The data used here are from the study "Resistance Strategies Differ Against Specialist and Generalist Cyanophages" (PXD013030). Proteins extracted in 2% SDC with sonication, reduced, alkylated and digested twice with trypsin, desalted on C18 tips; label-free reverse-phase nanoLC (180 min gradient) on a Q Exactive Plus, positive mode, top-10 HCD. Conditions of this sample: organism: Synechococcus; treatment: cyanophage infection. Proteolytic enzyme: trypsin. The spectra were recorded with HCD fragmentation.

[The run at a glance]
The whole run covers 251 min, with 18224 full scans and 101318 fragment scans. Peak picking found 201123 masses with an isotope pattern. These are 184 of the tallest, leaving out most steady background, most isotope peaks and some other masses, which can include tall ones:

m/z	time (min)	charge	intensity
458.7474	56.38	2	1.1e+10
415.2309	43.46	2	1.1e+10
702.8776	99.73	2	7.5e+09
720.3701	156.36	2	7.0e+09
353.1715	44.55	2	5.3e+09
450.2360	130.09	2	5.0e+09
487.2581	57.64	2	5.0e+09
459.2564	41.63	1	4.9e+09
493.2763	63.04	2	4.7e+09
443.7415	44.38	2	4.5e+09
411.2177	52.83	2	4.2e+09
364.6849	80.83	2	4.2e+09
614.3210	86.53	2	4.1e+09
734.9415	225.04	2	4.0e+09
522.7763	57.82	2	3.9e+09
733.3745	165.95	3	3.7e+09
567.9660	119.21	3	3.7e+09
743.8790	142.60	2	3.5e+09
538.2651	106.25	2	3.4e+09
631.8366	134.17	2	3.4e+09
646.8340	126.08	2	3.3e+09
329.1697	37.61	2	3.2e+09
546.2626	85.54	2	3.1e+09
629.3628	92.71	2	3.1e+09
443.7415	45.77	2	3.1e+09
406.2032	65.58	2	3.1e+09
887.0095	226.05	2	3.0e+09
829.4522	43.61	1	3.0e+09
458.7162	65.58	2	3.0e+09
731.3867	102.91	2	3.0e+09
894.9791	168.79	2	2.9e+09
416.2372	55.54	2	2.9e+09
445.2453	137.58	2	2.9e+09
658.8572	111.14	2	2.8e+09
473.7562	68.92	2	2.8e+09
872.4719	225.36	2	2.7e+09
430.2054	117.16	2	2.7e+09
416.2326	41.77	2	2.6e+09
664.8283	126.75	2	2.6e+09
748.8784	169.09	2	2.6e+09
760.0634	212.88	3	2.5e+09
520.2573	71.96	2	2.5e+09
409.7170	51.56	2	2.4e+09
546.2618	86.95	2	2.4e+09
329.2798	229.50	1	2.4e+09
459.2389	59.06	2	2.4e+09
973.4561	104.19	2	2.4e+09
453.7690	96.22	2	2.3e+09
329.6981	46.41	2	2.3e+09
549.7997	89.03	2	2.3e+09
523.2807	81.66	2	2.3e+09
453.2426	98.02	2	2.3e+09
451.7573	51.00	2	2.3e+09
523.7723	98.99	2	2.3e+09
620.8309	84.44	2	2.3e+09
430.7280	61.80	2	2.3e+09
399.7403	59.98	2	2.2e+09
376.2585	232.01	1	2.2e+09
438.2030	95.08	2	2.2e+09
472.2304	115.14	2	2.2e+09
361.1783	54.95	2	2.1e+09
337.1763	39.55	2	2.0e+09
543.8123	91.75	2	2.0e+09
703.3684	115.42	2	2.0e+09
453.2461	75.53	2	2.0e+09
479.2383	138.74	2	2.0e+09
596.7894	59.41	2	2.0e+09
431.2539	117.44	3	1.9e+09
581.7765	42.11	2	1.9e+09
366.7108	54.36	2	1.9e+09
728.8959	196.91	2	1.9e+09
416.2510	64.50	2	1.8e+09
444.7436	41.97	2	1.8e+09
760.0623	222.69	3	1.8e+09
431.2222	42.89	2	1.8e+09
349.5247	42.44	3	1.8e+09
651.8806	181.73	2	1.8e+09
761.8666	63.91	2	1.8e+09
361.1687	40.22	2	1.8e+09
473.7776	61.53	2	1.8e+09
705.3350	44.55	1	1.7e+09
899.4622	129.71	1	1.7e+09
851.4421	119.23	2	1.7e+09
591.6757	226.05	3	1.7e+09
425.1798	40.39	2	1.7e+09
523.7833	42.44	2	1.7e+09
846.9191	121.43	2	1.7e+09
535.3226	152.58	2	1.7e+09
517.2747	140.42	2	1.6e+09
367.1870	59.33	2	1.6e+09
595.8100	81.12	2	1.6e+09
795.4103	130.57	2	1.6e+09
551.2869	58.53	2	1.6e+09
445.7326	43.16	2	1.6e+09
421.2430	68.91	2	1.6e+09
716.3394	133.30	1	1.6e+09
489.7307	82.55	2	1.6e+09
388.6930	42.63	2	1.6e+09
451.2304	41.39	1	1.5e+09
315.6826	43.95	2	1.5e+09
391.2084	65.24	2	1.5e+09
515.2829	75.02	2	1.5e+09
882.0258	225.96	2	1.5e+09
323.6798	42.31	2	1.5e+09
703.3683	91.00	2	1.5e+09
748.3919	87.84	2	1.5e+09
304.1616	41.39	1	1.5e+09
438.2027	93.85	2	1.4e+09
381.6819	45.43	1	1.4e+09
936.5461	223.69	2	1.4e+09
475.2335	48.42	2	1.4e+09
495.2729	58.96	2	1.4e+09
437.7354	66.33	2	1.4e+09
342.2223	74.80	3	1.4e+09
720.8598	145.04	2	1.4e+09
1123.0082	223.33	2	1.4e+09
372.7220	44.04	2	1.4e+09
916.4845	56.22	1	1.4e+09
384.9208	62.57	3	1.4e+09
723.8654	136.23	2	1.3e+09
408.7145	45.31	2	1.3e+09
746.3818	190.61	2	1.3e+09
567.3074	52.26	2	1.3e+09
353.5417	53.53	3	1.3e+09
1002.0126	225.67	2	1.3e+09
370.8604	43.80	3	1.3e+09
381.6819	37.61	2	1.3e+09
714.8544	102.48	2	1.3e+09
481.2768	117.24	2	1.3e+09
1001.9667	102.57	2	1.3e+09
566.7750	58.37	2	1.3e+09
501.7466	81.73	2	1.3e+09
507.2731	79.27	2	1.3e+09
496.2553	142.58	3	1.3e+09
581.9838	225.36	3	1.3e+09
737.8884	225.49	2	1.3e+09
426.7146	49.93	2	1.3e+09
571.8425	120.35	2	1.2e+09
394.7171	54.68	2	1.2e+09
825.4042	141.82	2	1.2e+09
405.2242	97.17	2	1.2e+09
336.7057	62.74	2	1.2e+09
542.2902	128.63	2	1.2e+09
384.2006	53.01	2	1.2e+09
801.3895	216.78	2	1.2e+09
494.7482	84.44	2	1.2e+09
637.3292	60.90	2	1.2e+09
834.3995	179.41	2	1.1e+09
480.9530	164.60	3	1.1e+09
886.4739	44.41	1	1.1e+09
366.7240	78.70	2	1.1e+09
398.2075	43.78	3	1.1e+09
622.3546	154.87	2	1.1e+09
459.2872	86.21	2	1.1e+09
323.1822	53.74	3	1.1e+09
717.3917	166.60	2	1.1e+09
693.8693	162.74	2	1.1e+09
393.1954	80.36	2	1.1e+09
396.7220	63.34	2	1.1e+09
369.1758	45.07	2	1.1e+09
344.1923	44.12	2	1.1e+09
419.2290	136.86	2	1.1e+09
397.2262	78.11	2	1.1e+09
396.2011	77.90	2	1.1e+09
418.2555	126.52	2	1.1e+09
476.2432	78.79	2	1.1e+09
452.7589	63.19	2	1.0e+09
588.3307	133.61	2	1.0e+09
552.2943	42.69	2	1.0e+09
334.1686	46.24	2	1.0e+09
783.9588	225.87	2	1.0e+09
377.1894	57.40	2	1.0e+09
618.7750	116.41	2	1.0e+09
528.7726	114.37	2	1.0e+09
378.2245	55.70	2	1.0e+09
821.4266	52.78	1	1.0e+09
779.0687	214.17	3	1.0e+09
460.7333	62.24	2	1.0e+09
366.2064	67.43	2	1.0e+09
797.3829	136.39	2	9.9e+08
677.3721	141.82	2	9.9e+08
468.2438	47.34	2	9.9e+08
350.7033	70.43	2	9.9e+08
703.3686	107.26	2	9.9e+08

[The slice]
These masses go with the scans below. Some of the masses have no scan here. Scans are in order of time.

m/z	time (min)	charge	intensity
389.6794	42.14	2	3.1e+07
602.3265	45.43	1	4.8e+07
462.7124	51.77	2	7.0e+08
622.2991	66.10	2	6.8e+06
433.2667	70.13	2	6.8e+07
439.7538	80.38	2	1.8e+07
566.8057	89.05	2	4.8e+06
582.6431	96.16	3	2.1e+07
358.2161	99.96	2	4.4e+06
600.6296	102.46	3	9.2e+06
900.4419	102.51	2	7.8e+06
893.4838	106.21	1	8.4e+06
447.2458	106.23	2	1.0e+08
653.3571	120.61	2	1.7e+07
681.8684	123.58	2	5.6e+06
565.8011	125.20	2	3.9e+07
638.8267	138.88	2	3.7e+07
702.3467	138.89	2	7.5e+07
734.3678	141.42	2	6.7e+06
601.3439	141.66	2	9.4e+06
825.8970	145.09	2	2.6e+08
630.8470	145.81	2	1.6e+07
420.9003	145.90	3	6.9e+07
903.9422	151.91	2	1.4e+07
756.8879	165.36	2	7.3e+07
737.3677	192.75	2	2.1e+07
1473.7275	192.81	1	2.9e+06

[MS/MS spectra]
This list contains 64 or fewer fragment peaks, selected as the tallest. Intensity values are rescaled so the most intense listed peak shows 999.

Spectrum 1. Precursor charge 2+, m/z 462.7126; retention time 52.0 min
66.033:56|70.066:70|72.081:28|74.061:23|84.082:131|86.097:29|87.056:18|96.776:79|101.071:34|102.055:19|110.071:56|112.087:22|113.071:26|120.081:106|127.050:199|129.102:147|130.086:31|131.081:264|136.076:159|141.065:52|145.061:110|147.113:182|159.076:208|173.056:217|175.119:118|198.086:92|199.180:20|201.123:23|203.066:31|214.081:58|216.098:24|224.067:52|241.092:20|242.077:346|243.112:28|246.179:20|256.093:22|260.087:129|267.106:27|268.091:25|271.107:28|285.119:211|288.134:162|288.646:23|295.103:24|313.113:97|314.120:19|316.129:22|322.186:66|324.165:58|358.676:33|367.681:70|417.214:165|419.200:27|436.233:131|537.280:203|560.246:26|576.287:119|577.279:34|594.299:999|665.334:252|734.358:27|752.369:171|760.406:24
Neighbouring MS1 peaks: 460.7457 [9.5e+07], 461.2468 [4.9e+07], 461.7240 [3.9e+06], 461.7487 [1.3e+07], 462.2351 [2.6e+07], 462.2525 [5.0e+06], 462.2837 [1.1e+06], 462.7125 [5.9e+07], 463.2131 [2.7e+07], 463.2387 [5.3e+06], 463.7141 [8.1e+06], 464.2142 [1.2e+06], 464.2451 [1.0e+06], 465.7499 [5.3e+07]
Annotation: nothing assigned
First choice: unidentified

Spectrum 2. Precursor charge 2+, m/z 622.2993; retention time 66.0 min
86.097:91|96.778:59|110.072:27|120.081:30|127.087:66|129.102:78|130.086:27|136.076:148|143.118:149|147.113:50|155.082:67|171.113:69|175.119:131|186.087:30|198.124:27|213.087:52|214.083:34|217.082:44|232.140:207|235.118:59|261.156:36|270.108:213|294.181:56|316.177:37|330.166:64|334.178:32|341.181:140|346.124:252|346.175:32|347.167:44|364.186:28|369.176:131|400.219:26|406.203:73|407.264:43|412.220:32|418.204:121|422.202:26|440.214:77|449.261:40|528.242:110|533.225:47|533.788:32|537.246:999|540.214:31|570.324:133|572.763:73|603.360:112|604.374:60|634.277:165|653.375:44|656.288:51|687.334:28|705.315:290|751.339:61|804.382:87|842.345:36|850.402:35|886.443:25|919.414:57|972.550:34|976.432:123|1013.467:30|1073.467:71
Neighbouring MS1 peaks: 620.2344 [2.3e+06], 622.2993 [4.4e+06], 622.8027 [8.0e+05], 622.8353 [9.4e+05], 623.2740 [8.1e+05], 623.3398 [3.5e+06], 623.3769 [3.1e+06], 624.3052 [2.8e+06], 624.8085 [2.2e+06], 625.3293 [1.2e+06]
Annotation: 175.119 = y1 +R | 232.140 = y2 +G | 347.167 = y3 +D | 418.204 = y4 +A | 634.277 = y6 +TD | 705.315 = y7 +A | 804.382 = y8 +V | 919.414 = y9 +D | 976.432 = y10 +G | 537.246 = y11++ +P | 572.763 = y12++ +A | 171.113 = b2 +VA | 440.214 = b5 +PGD | 528.242 = y11-H2O++ | 422.202 = b5-H2O | 143.118 = a2 | 412.220 = a5 | 127.087 = internal PG-CO | 155.082 = internal PG | 217.082 = internal TD | 270.108 = internal PGD | 369.176 = internal PGDV
First choice: VAPGDVATDADGR
Chance of being right: 99%
Runners-up: none

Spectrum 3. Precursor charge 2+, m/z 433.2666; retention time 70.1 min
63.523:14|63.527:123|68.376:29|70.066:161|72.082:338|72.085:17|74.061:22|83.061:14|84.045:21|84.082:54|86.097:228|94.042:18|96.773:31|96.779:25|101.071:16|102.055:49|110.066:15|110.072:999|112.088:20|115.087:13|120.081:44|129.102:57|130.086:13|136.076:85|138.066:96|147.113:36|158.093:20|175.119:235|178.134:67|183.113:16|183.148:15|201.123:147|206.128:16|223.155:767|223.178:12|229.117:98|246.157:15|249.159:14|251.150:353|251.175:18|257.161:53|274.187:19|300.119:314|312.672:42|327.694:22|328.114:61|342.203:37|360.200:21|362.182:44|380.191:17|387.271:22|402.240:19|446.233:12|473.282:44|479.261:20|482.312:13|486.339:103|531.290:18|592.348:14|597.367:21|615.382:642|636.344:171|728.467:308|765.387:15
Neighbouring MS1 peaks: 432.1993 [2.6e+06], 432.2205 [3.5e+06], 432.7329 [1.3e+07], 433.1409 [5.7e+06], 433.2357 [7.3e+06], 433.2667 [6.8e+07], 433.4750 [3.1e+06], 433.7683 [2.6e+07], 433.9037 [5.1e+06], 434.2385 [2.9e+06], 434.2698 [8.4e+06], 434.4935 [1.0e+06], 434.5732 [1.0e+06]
Annotation: 175.119 = y1 +R | 274.187 = y2 +V | 387.271 = y3 +I | 486.339 = y4 +V | 615.382 = y5 +E | 728.467 = y6 +I | 251.150 = b2 +HI | 380.191 = b3 +E | 479.261 = b4 +V | 592.348 = b5 +I | 158.093 = y1-NH3 | 257.161 = y2-NH3 | 597.367 = y5-H2O | 362.182 = b3-H2O | 223.155 = a2 | 201.123 = internal EV-CO | 229.117 = internal EV | 342.203 = internal IEV | 72.082 = V immonium | 84.045 = E-H2O immonium | 86.097 = L/I immonium | 102.055 = E immonium | 110.072 = H immonium | 112.088 = R-NH3 immonium
First choice: HIEVIVR
Chance of being right: 50%
Runners-up: HLEVIVR [50%]

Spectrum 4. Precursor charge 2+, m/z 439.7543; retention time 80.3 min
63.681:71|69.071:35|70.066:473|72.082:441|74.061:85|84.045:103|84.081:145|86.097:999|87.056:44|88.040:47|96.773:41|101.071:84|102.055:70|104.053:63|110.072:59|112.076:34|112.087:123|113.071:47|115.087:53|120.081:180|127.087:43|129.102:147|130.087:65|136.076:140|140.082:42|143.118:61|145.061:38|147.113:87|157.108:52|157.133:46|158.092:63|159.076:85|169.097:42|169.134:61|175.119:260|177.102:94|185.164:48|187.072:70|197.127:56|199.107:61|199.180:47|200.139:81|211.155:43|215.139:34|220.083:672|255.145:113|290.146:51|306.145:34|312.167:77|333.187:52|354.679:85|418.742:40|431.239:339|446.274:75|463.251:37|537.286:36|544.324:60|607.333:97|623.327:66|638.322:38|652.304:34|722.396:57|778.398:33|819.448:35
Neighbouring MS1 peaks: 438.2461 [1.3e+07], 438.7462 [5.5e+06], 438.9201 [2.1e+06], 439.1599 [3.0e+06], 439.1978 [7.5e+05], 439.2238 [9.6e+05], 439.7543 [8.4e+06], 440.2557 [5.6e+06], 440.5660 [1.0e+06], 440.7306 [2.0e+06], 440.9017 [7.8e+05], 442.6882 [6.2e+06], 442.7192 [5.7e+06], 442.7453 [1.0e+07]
Annotation: 175.119 = y1 +R | 623.327 = y5 | 312.167 = y5++ | 722.396 = y6 +V | 607.333 = b5 | 157.108 = y1-H2O | 158.092 = y1-NH3 | 255.145 = y2-NH3 | 431.239 = p-NH3++ | 70.066 = P immonium | 72.082 = V immonium | 112.087 = R-NH3 immonium | 120.081 = F immonium
First choice: RVFFGPR
Chance of being right: 98%
Runners-up: none

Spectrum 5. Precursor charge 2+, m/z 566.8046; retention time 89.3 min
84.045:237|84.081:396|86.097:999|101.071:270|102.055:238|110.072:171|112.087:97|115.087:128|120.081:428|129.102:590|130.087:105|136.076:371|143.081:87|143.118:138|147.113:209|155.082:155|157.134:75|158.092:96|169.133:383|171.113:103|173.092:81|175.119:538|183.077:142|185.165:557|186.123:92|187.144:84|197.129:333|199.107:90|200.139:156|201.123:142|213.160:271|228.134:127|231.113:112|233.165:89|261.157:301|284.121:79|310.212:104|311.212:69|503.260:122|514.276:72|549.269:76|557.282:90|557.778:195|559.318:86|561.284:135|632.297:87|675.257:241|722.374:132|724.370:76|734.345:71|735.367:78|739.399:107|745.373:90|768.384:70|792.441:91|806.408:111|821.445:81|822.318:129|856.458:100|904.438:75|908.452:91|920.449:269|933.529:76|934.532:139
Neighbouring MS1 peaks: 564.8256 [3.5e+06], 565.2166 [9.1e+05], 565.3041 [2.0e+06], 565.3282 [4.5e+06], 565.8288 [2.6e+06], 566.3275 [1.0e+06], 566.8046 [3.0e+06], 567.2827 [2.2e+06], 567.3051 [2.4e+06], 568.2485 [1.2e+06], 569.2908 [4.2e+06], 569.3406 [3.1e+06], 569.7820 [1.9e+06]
Annotation: 147.113 = y1 +K | 735.367 = y6 | 806.408 = y7 +A | 920.449 = y8 +N | 213.160 = b2 +VL | 129.102 = y1-H2O | 130.087 = y1-NH3 | 185.165 = a2 | 84.045 = E-H2O immonium | 84.081 = K-NH3 immonium | 86.097 = L/I immonium | 101.071 = Q immonium | 102.055 = E immonium
First choice: VLNAM[Oxidation]ELAQK
Chance of being right: 90%
Runners-up: none

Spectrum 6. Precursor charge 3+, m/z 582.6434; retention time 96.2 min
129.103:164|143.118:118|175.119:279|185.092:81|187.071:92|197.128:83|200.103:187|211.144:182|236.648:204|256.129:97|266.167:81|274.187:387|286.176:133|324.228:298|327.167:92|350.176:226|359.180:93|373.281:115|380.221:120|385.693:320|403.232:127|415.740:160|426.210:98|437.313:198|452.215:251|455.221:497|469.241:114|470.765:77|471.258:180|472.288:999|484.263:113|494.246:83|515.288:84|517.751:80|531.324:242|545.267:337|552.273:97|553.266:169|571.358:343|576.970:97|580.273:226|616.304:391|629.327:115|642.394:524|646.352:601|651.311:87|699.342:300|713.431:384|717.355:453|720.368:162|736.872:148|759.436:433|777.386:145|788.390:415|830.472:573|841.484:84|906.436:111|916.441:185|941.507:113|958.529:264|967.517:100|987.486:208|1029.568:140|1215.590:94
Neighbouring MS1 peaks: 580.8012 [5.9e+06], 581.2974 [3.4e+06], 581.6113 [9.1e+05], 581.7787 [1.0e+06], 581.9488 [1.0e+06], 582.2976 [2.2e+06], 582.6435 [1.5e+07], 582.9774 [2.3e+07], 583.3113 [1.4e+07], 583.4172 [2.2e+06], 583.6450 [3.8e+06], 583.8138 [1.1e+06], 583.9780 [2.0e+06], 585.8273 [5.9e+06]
Annotation: 175.119 = y1 +R | 274.187 = y2 +V | 403.232 = y3 +E | 531.324 = y4 +K | 266.167 = y4++ | 646.352 = y5 +D | 759.436 = y6 +I | 380.221 = y6++ | 830.472 = y7 +A | 415.740 = y7++ | 958.529 = y8 +Q | 1029.568 = y9 +A | 515.288 = y9++ | 545.267 = b5 | 616.304 = b6 +A | 717.355 = b7 +T | 359.180 = b7++ | 788.390 = b8 +A | 916.441 = b9 +Q | 987.486 = b10 +A | 494.246 = b10++ | 1215.590 = b12 +ID | 736.872 = b14++ +KE | 629.327 = y5-NH3 | 941.507 = y8-NH3 | 470.765 = y8-H2O++ | 471.258 = y8-NH3++ | 699.342 = b7-H2O | 350.176 = b7-H2O++ | 385.693 = b8-H2O++ | 576.970 = p-NH3+++ | 187.071 = internal DA | 200.103 = internal AQ
First choice: RSVSDATAQAIDKEVR
Chance of being right: 99%
Runners-up: none

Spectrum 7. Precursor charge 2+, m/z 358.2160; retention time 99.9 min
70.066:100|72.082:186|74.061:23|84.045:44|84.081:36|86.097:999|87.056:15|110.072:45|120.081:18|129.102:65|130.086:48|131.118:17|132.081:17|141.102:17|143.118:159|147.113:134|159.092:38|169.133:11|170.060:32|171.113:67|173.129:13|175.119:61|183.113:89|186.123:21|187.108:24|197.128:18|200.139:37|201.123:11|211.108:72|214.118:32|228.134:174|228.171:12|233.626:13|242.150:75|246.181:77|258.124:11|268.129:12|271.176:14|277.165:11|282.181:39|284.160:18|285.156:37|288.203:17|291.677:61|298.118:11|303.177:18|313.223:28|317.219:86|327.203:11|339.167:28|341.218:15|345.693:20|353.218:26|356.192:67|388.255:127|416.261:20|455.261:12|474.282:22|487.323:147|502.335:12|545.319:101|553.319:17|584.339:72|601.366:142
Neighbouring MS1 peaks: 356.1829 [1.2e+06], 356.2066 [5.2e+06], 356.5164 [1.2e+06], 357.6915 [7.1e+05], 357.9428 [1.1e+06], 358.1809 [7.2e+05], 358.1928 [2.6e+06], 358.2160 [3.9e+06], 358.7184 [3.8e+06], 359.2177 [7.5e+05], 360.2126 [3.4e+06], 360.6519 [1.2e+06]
Annotation: nothing assigned
First choice: no reliable match

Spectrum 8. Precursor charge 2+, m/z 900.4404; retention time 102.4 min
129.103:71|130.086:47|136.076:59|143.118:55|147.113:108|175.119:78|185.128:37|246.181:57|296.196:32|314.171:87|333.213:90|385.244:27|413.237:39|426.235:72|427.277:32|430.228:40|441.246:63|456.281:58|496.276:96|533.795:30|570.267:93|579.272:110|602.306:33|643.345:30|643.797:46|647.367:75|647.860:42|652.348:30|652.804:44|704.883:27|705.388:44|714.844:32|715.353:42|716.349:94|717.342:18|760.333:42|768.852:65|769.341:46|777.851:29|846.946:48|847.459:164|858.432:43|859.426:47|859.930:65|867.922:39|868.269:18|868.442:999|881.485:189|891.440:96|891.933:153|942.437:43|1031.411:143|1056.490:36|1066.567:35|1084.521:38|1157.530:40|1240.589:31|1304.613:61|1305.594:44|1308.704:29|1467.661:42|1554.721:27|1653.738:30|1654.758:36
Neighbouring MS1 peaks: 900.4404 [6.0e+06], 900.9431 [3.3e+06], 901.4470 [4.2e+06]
Annotation: 147.113 = y1 +K | 246.181 = y2 +V | 333.213 = y3 +S | 496.276 = y4 +Y | 643.345 = y5 +F | 858.432 = y7 +NT | 1084.521 = y9 +PE | 602.306 = b5 | 716.349 = b6 +N | 942.437 = b8 +PE | 1056.490 = b9 +N | 1157.530 = b10 +T | 579.272 = b10++ | 1304.613 = b11 +F | 652.804 = b11++ | 1467.661 = b12 +Y | 777.851 = b13++ +S | 129.103 = y1-H2O | 130.086 = y1-NH3 | 652.348 = b6-CH4SO | 570.267 = b10-H2O++ | 643.797 = b11-H2O++ | 768.852 = b13-H2O++ | 769.341 = b13-NH3++ | 868.442 = p-CH4SO++ | 891.440 = p-H2O++ | 891.933 = p-NH3++ | 136.076 = Y immonium
First choice: RQAVM[Oxidation]NPENTFYSVK
Chance of being right: 99%
Runners-up: none

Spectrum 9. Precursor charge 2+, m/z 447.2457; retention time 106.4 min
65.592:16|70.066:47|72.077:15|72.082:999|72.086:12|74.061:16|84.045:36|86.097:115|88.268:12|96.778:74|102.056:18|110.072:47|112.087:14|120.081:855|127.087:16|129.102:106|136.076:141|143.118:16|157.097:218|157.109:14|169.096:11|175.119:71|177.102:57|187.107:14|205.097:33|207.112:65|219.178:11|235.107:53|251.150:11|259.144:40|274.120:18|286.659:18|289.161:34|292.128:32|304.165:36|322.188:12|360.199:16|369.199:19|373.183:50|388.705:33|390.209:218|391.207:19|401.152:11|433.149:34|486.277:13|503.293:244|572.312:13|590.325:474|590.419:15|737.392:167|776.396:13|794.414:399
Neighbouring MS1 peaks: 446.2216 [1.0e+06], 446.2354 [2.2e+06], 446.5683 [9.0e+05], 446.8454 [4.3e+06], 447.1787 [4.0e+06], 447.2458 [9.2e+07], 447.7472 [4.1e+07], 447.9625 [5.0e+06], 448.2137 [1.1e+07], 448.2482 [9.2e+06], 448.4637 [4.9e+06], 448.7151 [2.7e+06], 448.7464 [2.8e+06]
Annotation: 175.119 = y1 +R | 289.161 = y2 +N | 390.209 = y3 +T | 503.293 = y4 +I | 590.325 = y5 +S | 737.392 = y6 +F | 369.199 = y6++ | 794.414 = y7 +G | 157.097 = b2 +VG | 304.165 = b3 +F | 157.109 = y1-H2O | 572.312 = y5-H2O | 286.659 = y5-H2O++ | 360.199 = y6-H2O++ | 388.705 = y7-H2O++ | 373.183 = b4-H2O | 129.102 = a2 | 177.102 = internal GF-CO | 205.097 = internal GF | 207.112 = internal FS-CO | 235.107 = internal FS | 274.120 = internal GFS-H2O | 292.128 = internal GFS | 72.082 = V immonium | 74.061 = T immonium | 86.097 = L/I immonium | 112.087 = R-NH3 immonium | 120.081 = F immonium
First choice: VGFSITNR
Chance of being right: 99%
Runners-up: none

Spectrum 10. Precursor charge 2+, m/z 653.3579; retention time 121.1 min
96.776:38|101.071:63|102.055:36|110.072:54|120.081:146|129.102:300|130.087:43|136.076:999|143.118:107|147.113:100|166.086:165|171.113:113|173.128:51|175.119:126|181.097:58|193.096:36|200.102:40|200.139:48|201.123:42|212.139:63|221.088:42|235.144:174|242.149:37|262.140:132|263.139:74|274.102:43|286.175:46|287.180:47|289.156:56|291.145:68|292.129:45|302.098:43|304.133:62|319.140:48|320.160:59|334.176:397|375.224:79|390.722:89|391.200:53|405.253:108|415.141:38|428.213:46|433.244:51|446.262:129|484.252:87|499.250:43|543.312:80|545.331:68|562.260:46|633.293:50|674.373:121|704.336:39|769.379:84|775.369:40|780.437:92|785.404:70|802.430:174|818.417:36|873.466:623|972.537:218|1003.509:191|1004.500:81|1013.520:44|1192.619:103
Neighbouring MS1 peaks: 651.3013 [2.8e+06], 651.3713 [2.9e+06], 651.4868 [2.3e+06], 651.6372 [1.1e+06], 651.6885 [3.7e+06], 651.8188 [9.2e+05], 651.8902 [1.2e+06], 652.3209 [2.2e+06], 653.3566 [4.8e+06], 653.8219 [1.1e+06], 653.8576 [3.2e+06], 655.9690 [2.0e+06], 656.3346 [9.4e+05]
Annotation: 147.113 = y1 +K | 262.140 = y2 +D | 375.224 = y3 +I | 446.262 = y4 +A | 545.331 = y5 +V | 674.373 = y6 +E | 802.430 = y7 +Q | 873.466 = y8 +A | 972.537 = y9 +V | 1192.619 = y11 +GY | 171.113 = b2 +LG | 334.176 = b3 +Y | 433.244 = b4 +V | 129.102 = y1-H2O | 130.087 = y1-NH3 | 785.404 = y7-NH3 | 143.118 = a2 | 405.253 = a4 | 200.102 = internal AQ | 235.144 = internal YV-CO | 263.139 = internal YV | 320.160 = internal GYV | 391.200 = internal GYVA | 428.213 = internal VAQE | 101.071 = Q immonium | 102.055 = E immonium | 136.076 = Y immonium
First choice: LGYVAQEVAIDK
Chance of being right: 99%
Runners-up: none

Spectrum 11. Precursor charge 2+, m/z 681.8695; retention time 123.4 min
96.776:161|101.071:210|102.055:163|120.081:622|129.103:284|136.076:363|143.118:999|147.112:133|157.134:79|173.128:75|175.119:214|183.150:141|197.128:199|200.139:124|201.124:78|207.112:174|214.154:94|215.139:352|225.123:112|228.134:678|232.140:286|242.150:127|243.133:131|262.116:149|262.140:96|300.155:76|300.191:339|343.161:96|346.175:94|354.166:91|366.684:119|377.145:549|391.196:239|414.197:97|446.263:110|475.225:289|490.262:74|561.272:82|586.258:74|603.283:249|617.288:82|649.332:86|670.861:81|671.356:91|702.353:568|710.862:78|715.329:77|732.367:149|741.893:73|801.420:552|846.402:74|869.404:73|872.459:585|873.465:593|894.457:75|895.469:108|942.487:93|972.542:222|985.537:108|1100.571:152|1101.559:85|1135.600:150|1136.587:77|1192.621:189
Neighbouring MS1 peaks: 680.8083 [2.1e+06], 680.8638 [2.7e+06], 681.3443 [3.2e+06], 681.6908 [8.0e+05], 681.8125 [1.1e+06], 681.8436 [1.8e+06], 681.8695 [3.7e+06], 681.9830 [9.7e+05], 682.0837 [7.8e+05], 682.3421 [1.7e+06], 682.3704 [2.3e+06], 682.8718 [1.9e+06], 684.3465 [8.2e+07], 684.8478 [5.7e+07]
Relative to scan 10, this peptide measures about 57.02 Da heavier. The peaks in common include that scan's y1, y2, y4, y8, y9 and y11. Moved by the same mass: that scan's b2 to 228.134, b3 to 391.196, b4 to 490.262.
Annotation: 147.112 = y1 +K | 262.140 = y2 +D | 446.263 = y4 +AI | 873.465 = y8 | 972.542 = y9 +V | 1135.600 = y10 +Y | 1192.621 = y11 +G | 228.134 = b2 +[Carbamidomethyl]-LG | 391.196 = b3 +Y | 490.262 = b4 +V | 129.103 = y1-H2O | 671.356 = b6-H2O | 143.118 = a1 | 200.139 = a2 | 300.155 = internal EVA | 101.071 = Q immonium | 102.055 = E immonium | 136.076 = Y immonium
First choice: [Carbamidomethyl]-LGYVAQEVAIDK
Chance of being right: 80%
Runners-up: anything else [20%]

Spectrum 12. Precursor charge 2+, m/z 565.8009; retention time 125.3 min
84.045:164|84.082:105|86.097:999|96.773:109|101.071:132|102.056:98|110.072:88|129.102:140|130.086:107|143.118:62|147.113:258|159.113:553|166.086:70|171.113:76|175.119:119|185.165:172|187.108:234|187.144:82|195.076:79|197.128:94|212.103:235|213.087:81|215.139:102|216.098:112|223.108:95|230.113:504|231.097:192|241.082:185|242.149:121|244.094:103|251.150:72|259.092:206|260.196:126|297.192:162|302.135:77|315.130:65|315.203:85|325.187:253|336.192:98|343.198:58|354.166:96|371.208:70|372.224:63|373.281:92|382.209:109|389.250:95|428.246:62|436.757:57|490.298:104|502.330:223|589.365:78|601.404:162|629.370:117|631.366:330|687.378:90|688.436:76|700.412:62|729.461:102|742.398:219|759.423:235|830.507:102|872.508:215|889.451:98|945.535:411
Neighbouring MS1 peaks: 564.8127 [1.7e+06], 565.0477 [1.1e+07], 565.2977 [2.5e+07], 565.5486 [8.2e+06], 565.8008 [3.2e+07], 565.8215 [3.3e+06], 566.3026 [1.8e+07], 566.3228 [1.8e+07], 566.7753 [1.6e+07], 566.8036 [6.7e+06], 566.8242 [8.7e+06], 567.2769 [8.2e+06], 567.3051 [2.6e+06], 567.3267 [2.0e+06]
Annotation: 147.113 = y1 +K | 260.196 = y2 +L | 373.281 = y3 +L | 631.366 = y5 +EE | 759.423 = y6 +Q | 872.508 = y7 +L | 436.757 = y7++ | 259.092 = b2 +EE | 129.102 = y1-H2O | 130.086 = y1-NH3 | 742.398 = y6-NH3 | 371.208 = y6-H2O++ | 428.246 = y7-NH3++ | 241.082 = b2-H2O | 354.166 = b3-H2O | 102.056 = a1 | 231.097 = a2 | 84.045 = E-H2O immonium | 84.082 = K-NH3 immonium | 86.097 = L/I immonium | 101.071 = Q immonium
First choice: EELQEELLK
Chance of being right: 99%
Runners-up: none

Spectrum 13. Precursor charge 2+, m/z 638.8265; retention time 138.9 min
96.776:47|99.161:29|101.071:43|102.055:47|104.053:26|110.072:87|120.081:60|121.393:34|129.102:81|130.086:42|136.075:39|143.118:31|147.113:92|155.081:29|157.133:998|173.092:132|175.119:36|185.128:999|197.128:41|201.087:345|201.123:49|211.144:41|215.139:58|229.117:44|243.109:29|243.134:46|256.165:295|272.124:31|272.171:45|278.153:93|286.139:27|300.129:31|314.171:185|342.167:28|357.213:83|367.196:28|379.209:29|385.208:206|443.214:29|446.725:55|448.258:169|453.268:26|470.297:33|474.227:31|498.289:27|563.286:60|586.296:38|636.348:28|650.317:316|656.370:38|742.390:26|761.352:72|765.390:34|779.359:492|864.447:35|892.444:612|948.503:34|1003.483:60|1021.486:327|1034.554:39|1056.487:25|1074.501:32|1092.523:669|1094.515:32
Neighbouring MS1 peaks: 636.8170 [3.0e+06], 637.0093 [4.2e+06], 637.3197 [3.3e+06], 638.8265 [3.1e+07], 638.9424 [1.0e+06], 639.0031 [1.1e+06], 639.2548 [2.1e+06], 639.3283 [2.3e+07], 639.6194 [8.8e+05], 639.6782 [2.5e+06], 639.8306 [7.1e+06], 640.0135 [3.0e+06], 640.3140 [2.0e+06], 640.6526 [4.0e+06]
Annotation: 147.113 = y1 +K | 278.153 = y2 +M | 448.258 = y4 +GL | 563.286 = y5 +D | 650.317 = y6 +S | 779.359 = y7 +E | 892.444 = y8 +L | 446.725 = y8++ | 1021.486 = y9 +E | 1092.523 = y10 +A | 185.128 = b2 +AL | 256.165 = b3 +A | 385.208 = b4 +E | 498.289 = b5 +L | 129.102 = y1-H2O | 130.086 = y1-NH3 | 761.352 = y7-H2O | 1003.483 = y9-H2O | 367.196 = b4-H2O | 157.133 = a2 | 357.213 = a4 | 470.297 = a5 | 173.092 = internal AE-CO | 201.087 = internal AE | 215.139 = internal EL-CO | 243.134 = internal EL | 286.139 = internal DGL | 314.171 = internal LAE | 443.214 = internal AELE | 102.055 = E immonium | 104.053 = M immonium
First choice: ALAELESDGLMK
Chance of being right: 99%
Runners-up: none

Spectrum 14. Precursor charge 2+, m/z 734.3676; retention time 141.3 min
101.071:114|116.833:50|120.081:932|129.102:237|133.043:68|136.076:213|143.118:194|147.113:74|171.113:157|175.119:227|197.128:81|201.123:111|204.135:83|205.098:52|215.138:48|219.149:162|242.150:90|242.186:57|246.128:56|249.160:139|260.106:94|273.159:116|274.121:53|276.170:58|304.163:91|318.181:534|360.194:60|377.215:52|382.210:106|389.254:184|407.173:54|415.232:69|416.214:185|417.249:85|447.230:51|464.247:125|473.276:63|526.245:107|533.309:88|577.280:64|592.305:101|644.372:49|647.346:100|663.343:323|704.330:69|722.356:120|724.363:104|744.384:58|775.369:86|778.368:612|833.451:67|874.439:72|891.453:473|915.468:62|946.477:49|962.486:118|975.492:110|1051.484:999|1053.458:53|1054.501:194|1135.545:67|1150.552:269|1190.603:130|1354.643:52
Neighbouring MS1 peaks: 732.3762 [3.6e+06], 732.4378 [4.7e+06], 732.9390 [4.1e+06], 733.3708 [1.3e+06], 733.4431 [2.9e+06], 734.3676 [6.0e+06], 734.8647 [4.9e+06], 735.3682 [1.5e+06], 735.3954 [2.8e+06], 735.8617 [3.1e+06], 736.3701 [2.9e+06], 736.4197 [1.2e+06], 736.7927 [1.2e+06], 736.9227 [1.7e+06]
Annotation: 175.119 = y1 +R | 276.170 = y2 +T | 377.215 = y3 +T | 464.247 = y4 +S | 592.305 = y5 +Q | 663.343 = y6 +A | 778.368 = y7 +D | 891.453 = y8 +L | 1051.484 = y9 +C[Carbamidomethyl] | 526.245 = y9++ | 1150.552 = y10 +V | 1354.643 = y12 +GF | 171.113 = b2 +LG | 318.181 = b3 +F | 417.249 = b4 +V | 577.280 = b5 +C[Carbamidomethyl] | 143.118 = a2 | 389.254 = a4 | 205.098 = internal GF | 246.128 = internal C[Carbamidomethyl]L-CO | 260.106 = internal VC[Carbamidomethyl] | 274.121 = internal C[Carbamidomethyl]L | 407.173 = internal FVC[Carbamidomethyl] | 101.071 = Q immonium | 120.081 = F immonium | 133.043 = C(cam) immonium
First choice: LGFVC[Carbamidomethyl]LDAQSTTR
Chance of being right: 99%
Runners-up: none

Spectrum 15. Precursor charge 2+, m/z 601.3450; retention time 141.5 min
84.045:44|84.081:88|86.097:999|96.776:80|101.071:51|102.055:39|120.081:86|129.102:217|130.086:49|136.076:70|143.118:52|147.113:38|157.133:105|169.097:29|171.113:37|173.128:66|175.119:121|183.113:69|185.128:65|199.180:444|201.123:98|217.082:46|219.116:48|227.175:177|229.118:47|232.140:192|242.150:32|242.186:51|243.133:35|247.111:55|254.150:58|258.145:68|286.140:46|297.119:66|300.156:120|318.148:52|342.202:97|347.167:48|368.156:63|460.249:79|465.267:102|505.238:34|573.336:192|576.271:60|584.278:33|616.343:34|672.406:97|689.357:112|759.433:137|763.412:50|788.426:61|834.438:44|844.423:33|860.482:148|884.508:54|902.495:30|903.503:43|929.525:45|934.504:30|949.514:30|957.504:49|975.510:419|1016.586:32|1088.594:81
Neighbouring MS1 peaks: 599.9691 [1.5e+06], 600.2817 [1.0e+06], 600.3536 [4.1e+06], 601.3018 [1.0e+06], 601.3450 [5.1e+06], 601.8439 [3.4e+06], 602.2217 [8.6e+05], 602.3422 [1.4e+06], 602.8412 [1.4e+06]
Annotation: 175.119 = y1 +R | 232.140 = y2 +G | 347.167 = y3 +D | 460.249 = y4 +I | 573.336 = y5 +I | 672.406 = y6 +V | 759.433 = y7 +S | 860.482 = y8 +T | 975.510 = y9 +D | 1088.594 = y10 +L | 227.175 = b2 +IL | 342.202 = b3 +D | 957.504 = y9-H2O | 199.180 = a2 | 201.123 = internal LD-CO | 217.082 = internal DT | 229.118 = internal LD | 286.140 = internal IDG | 86.097 = L/I immonium
First choice: ILDTSVIIDGR
Chance of being right: 99%
Runners-up: none

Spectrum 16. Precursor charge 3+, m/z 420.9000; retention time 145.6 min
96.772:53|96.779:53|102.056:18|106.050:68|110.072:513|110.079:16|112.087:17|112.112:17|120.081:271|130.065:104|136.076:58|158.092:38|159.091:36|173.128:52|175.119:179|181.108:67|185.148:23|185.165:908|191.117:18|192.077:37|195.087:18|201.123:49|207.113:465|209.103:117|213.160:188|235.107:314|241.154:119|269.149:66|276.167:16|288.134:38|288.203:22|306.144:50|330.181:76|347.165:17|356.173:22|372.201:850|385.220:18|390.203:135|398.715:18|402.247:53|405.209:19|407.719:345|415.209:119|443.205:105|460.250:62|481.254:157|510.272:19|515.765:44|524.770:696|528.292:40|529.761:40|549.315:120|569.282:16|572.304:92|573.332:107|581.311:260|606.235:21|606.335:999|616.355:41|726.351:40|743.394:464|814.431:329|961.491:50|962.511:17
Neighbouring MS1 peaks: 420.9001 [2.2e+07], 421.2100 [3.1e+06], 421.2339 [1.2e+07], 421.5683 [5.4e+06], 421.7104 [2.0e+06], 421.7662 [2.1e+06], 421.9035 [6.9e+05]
Annotation: 175.119 = y1 +R | 288.203 = y2 +I | 402.247 = y3 +N | 549.315 = y4 +F | 606.335 = y5 +G | 743.394 = y6 +H | 372.201 = y6++ | 814.431 = y7 +A | 407.719 = y7++ | 961.491 = y8 +F | 481.254 = y8++ | 524.770 = y9++ +S | 581.311 = y10++ +L | 213.160 = b2 +VL | 158.092 = y1-NH3 | 385.220 = y3-NH3 | 515.765 = y9-H2O++ | 572.304 = y10-H2O++ | 185.165 = a2 | 173.128 = internal LS-CO | 181.108 = internal AH-CO | 195.087 = internal HG | 201.123 = internal LS | 207.113 = internal SF-CO | 209.103 = internal AH | 235.107 = internal SF | 288.134 = internal SFA-H2O | 306.144 = internal SFA | 356.173 = internal FAH | 443.205 = internal SFAH | 110.072 = H immonium | 112.087 = R-NH3 immonium | 120.081 = F immonium
First choice: VLSFAHGFNIR
Chance of being right: 99%
Runners-up: none

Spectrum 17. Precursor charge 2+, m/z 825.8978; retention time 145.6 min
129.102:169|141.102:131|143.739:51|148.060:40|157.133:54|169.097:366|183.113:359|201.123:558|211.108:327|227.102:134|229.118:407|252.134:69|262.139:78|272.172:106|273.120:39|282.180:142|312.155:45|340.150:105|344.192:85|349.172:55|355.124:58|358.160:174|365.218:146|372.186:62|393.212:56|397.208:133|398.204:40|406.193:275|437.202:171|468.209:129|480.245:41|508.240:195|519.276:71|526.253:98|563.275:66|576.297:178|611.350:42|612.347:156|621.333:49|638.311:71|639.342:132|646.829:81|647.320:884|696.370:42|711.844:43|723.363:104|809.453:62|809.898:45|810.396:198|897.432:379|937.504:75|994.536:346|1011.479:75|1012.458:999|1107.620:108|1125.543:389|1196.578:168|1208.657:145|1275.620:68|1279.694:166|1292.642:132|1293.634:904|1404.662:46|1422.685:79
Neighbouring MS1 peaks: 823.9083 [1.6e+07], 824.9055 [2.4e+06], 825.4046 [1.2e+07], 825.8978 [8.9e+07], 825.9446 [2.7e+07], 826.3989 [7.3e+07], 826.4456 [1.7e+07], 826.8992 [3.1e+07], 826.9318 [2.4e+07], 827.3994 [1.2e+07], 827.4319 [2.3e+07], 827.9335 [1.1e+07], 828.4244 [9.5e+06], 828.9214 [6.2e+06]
Annotation: nothing assigned
First choice: no reliable match
Several fragments fit a peptide of similar m/z: AGSGVATLGLPDSPGVPR (2+), giving 272.172 = y2 | 273.120 = b4 | 372.186 = b5 | 612.347 = y6 | 937.504 = y9 | 994.536 = y10 | 1107.620 = y11 | 1208.657 = y12 | 1279.694 = y13

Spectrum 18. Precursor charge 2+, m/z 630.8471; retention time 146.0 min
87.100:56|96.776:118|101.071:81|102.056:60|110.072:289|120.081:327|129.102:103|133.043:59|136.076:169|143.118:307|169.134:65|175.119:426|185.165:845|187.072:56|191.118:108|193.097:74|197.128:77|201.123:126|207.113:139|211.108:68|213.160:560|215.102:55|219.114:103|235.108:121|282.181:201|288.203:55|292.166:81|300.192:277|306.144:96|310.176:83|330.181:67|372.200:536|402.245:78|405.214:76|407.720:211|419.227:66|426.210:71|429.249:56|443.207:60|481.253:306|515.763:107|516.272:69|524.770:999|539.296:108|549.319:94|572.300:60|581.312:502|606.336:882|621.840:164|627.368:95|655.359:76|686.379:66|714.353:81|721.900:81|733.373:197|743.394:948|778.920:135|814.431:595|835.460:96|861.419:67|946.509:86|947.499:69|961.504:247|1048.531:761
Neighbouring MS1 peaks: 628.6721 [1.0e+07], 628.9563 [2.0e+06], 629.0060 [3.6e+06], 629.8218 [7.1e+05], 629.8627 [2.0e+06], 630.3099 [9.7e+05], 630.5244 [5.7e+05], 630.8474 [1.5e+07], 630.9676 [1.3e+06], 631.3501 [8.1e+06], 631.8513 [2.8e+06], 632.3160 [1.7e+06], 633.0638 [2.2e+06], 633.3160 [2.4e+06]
Same neutral mass as scan 16, at another charge and at about the same time. The peaks in common include that scan's y6, y6++, y7, y7++, y8, y8++, y9++ and y10++.
Annotation: 175.119 = y1 +R | 288.203 = y2 +I | 402.245 = y3 +N | 549.319 = y4 +F | 606.336 = y5 +G | 743.394 = y6 +H | 372.200 = y6++ | 814.431 = y7 +A | 407.720 = y7++ | 961.504 = y8 +F | 481.253 = y8++ | 1048.531 = y9 +S | 524.770 = y9++ | 581.312 = y10++ +L | 213.160 = b2 +VL | 300.192 = b3 +S | 655.359 = b6 +FAH | 515.763 = y9-H2O++ | 282.181 = b3-H2O | 429.249 = b4-H2O | 185.165 = a2 | 621.840 = p-H2O++ | 191.118 = internal FA-CO | 201.123 = internal LS | 207.113 = internal SF-CO | 219.114 = internal FA | 235.108 = internal SF | 306.144 = internal SFA | 419.227 = internal LSFA | 443.207 = internal SFAH | 110.072 = H immonium | 120.081 = F immonium
First choice: VLSFAHGFNIR
Chance of being right: 99%
Runners-up: none

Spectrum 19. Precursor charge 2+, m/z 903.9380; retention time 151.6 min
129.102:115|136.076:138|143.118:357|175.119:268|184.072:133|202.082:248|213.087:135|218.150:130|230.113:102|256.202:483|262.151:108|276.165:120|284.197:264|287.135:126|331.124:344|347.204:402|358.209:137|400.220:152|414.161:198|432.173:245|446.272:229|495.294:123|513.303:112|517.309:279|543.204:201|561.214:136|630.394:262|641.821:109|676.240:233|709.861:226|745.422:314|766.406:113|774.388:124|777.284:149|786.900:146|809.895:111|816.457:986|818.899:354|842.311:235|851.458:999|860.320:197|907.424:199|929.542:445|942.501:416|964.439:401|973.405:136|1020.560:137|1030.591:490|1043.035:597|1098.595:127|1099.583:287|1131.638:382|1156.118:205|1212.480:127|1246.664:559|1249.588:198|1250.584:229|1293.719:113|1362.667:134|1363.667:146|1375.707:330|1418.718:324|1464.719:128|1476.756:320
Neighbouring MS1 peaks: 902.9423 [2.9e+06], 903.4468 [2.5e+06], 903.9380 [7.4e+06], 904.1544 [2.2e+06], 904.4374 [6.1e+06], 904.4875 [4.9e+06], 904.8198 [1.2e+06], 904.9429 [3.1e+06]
Annotation: 175.119 = y1 +R | 276.165 = y2 +T | 347.204 = y3 +A | 446.272 = y4 +V | 517.309 = y5 +A | 630.394 = y6 +L | 745.422 = y7 +D | 816.457 = y8 +A | 929.542 = y9 +I | 1030.591 = y10 +T | 1131.638 = y11 +T | 1246.664 = y12 +D | 1375.707 = y13 +E | 1476.756 = y14 +T | 202.082 = b2 +[Carbamidomethyl]-SG | 331.124 = b3 +E | 432.173 = b4 +T | 561.214 = b5 +E | 676.240 = b6 +D | 777.284 = b7 +T | 400.220 = y8-NH3++ | 184.072 = b2-H2O | 414.161 = b4-H2O | 543.204 = b5-H2O | 860.320 = b8-H2O | 973.405 = b9-H2O | 284.197 = internal LAV
First choice: [Carbamidomethyl]-SGETEDTTIADLAVATR
Chance of being right: 70%
Runners-up: anything else [30%]

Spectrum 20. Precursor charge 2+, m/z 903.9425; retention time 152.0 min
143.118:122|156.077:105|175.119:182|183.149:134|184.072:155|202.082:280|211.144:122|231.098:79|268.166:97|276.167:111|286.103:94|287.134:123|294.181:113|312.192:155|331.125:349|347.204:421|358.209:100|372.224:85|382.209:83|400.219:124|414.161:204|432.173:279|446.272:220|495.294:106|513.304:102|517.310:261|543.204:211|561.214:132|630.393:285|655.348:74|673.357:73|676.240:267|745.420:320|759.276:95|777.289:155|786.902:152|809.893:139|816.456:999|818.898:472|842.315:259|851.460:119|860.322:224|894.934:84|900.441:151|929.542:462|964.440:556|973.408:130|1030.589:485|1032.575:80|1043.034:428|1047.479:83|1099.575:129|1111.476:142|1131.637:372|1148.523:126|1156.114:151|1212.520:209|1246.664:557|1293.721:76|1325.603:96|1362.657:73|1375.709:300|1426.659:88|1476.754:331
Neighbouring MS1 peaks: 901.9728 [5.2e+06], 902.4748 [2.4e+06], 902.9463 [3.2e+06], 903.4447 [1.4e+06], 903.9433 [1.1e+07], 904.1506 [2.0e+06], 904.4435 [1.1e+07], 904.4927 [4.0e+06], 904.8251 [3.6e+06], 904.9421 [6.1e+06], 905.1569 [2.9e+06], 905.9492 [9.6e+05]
Annotation: 175.119 = y1 +R | 276.167 = y2 +T | 347.204 = y3 +A | 446.272 = y4 +V | 517.310 = y5 +A | 630.393 = y6 +L | 745.420 = y7 +D | 816.456 = y8 +A | 929.542 = y9 +I | 1030.589 = y10 +T | 1131.637 = y11 +T | 1246.664 = y12 +D | 1375.709 = y13 +E | 1476.754 = y14 +T | 202.082 = b2 +[Carbamidomethyl]-SG | 331.125 = b3 +E | 432.173 = b4 +T | 561.214 = b5 +E | 676.240 = b6 +D | 777.289 = b7 +T | 400.219 = y8-NH3++ | 184.072 = b2-H2O | 414.161 = b4-H2O | 543.204 = b5-H2O | 759.276 = b7-H2O | 860.322 = b8-H2O | 973.408 = b9-H2O | 894.934 = p-H2O++ | 231.098 = internal ET
First choice: [Carbamidomethyl]-SGETEDTTIADLAVATR
Chance of being right: 75%
Runners-up: anything else [25%]

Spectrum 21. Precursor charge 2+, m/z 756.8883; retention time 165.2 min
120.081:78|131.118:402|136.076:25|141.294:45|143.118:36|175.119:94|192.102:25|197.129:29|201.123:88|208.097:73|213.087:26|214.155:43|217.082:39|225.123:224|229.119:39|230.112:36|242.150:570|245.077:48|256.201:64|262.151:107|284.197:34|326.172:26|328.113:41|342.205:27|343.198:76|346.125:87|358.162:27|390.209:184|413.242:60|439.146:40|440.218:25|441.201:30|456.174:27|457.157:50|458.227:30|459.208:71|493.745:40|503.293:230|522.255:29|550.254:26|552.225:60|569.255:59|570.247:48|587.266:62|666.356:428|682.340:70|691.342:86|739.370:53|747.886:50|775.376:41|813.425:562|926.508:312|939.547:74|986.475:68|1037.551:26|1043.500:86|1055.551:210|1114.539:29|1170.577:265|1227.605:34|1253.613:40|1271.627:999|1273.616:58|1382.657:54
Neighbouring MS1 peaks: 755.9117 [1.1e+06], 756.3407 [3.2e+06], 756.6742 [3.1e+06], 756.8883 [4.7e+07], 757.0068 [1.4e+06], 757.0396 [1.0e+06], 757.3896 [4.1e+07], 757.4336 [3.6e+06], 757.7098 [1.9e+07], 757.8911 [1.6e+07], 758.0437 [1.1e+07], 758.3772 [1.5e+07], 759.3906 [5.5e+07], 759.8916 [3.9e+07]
Annotation: 175.119 = y1 +R | 262.151 = y2 +S | 390.209 = y3 +Q | 503.293 = y4 +L | 666.356 = y5 +Y | 813.425 = y6 +F | 926.508 = y7 +L | 201.123 = b2 +IS | 459.208 = b4 +E[Methyl]D | 587.266 = b5 +Q | 1382.657 = y11-NH3 | 691.342 = y11-H2O++ | 326.172 = b3-H2O | 441.201 = b4-H2O | 569.255 = b5-H2O | 682.340 = b6-H2O | 747.886 = p-H2O++ | 328.113 = internal SE[Methyl]D-H2O | 346.125 = internal SE[Methyl]D | 120.081 = F immonium | 136.076 = Y immonium
First choice: ISE[Methyl]DQLFYLQSR
Chance of being right: 80%
Runners-up: ISED[Methyl]QLFYLQSR [5%]

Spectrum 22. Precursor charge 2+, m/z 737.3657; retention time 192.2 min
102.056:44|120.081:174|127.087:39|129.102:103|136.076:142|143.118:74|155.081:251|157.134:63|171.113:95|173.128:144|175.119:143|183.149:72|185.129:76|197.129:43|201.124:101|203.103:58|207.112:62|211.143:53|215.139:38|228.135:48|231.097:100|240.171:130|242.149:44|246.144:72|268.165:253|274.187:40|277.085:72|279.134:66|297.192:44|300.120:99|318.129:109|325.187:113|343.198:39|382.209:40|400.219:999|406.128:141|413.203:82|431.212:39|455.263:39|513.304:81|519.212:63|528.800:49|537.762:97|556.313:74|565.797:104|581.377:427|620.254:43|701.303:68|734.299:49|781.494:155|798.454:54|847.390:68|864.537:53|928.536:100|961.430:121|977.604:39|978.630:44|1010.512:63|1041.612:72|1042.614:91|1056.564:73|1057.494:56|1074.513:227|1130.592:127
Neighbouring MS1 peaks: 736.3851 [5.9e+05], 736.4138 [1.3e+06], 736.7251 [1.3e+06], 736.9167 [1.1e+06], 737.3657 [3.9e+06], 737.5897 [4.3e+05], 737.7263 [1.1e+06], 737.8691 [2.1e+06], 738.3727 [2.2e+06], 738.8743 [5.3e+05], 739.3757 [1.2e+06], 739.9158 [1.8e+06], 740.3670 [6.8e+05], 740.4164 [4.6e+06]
Annotation: 246.144 = y3 +LGG | 400.219 = y5 +PG | 513.304 = y6 +L | 277.085 = b2 +M[Oxidation]E | 406.128 = b3 +E | 519.212 = b4 +L | 620.254 = b5 +T | 734.299 = b7 +GG | 847.390 = b8 +L | 961.430 = b9 +N | 1074.513 = b10 +L | 228.135 = y3-H2O | 1010.512 = b10-CH4SO | 1057.494 = b10-NH3 | 268.165 = internal LPG | 325.187 = internal NLP | 382.209 = internal NLPG | 102.056 = E immonium
First choice: M[Oxidation]EELTGGLNLPGLGG
Chance of being right: 99%
Runners-up: none

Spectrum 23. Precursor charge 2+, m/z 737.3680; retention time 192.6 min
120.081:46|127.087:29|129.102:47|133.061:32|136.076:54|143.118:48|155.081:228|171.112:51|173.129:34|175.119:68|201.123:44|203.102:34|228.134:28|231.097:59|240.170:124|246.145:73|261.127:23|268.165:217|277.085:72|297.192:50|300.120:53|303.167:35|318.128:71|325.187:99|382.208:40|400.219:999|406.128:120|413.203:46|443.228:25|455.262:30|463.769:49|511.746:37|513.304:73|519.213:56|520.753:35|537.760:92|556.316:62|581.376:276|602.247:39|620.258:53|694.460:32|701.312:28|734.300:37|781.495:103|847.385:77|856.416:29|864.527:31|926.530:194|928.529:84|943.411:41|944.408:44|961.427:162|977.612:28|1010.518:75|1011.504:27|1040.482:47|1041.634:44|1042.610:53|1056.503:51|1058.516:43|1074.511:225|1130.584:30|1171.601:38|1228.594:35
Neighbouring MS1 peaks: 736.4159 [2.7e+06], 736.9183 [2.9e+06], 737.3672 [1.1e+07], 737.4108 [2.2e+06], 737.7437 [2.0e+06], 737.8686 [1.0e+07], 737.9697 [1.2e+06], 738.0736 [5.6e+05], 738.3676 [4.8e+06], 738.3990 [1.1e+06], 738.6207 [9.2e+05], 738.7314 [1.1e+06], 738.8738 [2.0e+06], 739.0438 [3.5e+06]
The same precursor as scan 22 and at about the same time. The peaks in common include scan 22's b5, b7, b8, b9, b10, y3, y5 and y6.
Annotation: 133.061 = y2 +GG | 246.145 = y3 +L | 303.167 = y4 +G | 400.219 = y5 +P | 513.304 = y6 +L | 277.085 = b2 +M[Oxidation]E | 406.128 = b3 +E | 519.213 = b4 +L | 620.258 = b5 +T | 734.300 = b7 +GG | 847.385 = b8 +L | 961.427 = b9 +N | 1074.511 = b10 +L | 1228.594 = b12 +PG | 228.134 = y3-H2O | 602.247 = b5-H2O | 943.411 = b9-H2O | 944.408 = b9-NH3 | 1010.518 = b10-CH4SO | 1056.503 = b10-H2O | 127.087 = internal PG-CO | 143.118 = internal GL-CO | 155.081 = internal PG | 171.112 = internal GL | 268.165 = internal LPG | 325.187 = internal NLP | 382.208 = internal NLPG
First choice: M[Oxidation]EELTGGLNLPGLGG
Chance of being right: 99%
Runners-up: none
Likely also present: VRIEDAGDTTLLPGELIELR (3+), giving 175.119 = y1 | 856.416 = b8 | 926.530 = y8 | 1058.516 = b10 | 1171.601 = b11

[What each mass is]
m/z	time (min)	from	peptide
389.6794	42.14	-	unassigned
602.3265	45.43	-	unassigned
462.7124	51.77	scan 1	unassigned
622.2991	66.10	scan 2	VAPGDVATDADGR
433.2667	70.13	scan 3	HIEVIVR (I or L uncertain)
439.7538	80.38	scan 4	RVFFGPR
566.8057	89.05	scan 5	VLNAM[Oxidation]ELAQK
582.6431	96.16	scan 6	RSVSDATAQAIDKEVR
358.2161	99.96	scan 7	unassigned
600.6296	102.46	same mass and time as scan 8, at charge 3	RQAVM[Oxidation]NPENTFYSVK
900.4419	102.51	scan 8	RQAVM[Oxidation]NPENTFYSVK
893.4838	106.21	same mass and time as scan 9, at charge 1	VGFSITNR
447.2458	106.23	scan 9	VGFSITNR
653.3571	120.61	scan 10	LGYVAQEVAIDK
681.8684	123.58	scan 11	[Carbamidomethyl]-LGYVAQEVAIDK (uncertain)
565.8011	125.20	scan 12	EELQEELLK
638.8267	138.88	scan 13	ALAELESDGLMK
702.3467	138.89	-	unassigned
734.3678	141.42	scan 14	LGFVC[Carbamidomethyl]LDAQSTTR
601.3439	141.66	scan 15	ILDTSVIIDGR
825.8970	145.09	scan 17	unassigned
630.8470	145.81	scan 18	VLSFAHGFNIR
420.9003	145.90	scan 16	VLSFAHGFNIR
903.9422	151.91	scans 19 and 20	[Carbamidomethyl]-SGETEDTTIADLAVATR (uncertain)
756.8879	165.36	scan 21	ISE[Methyl]DQLFYLQSR (site uncertain)
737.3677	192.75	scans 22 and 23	M[Oxidation]EELTGGLNLPGLGG
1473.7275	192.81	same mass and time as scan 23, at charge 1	M[Oxidation]EELTGGLNLPGLGG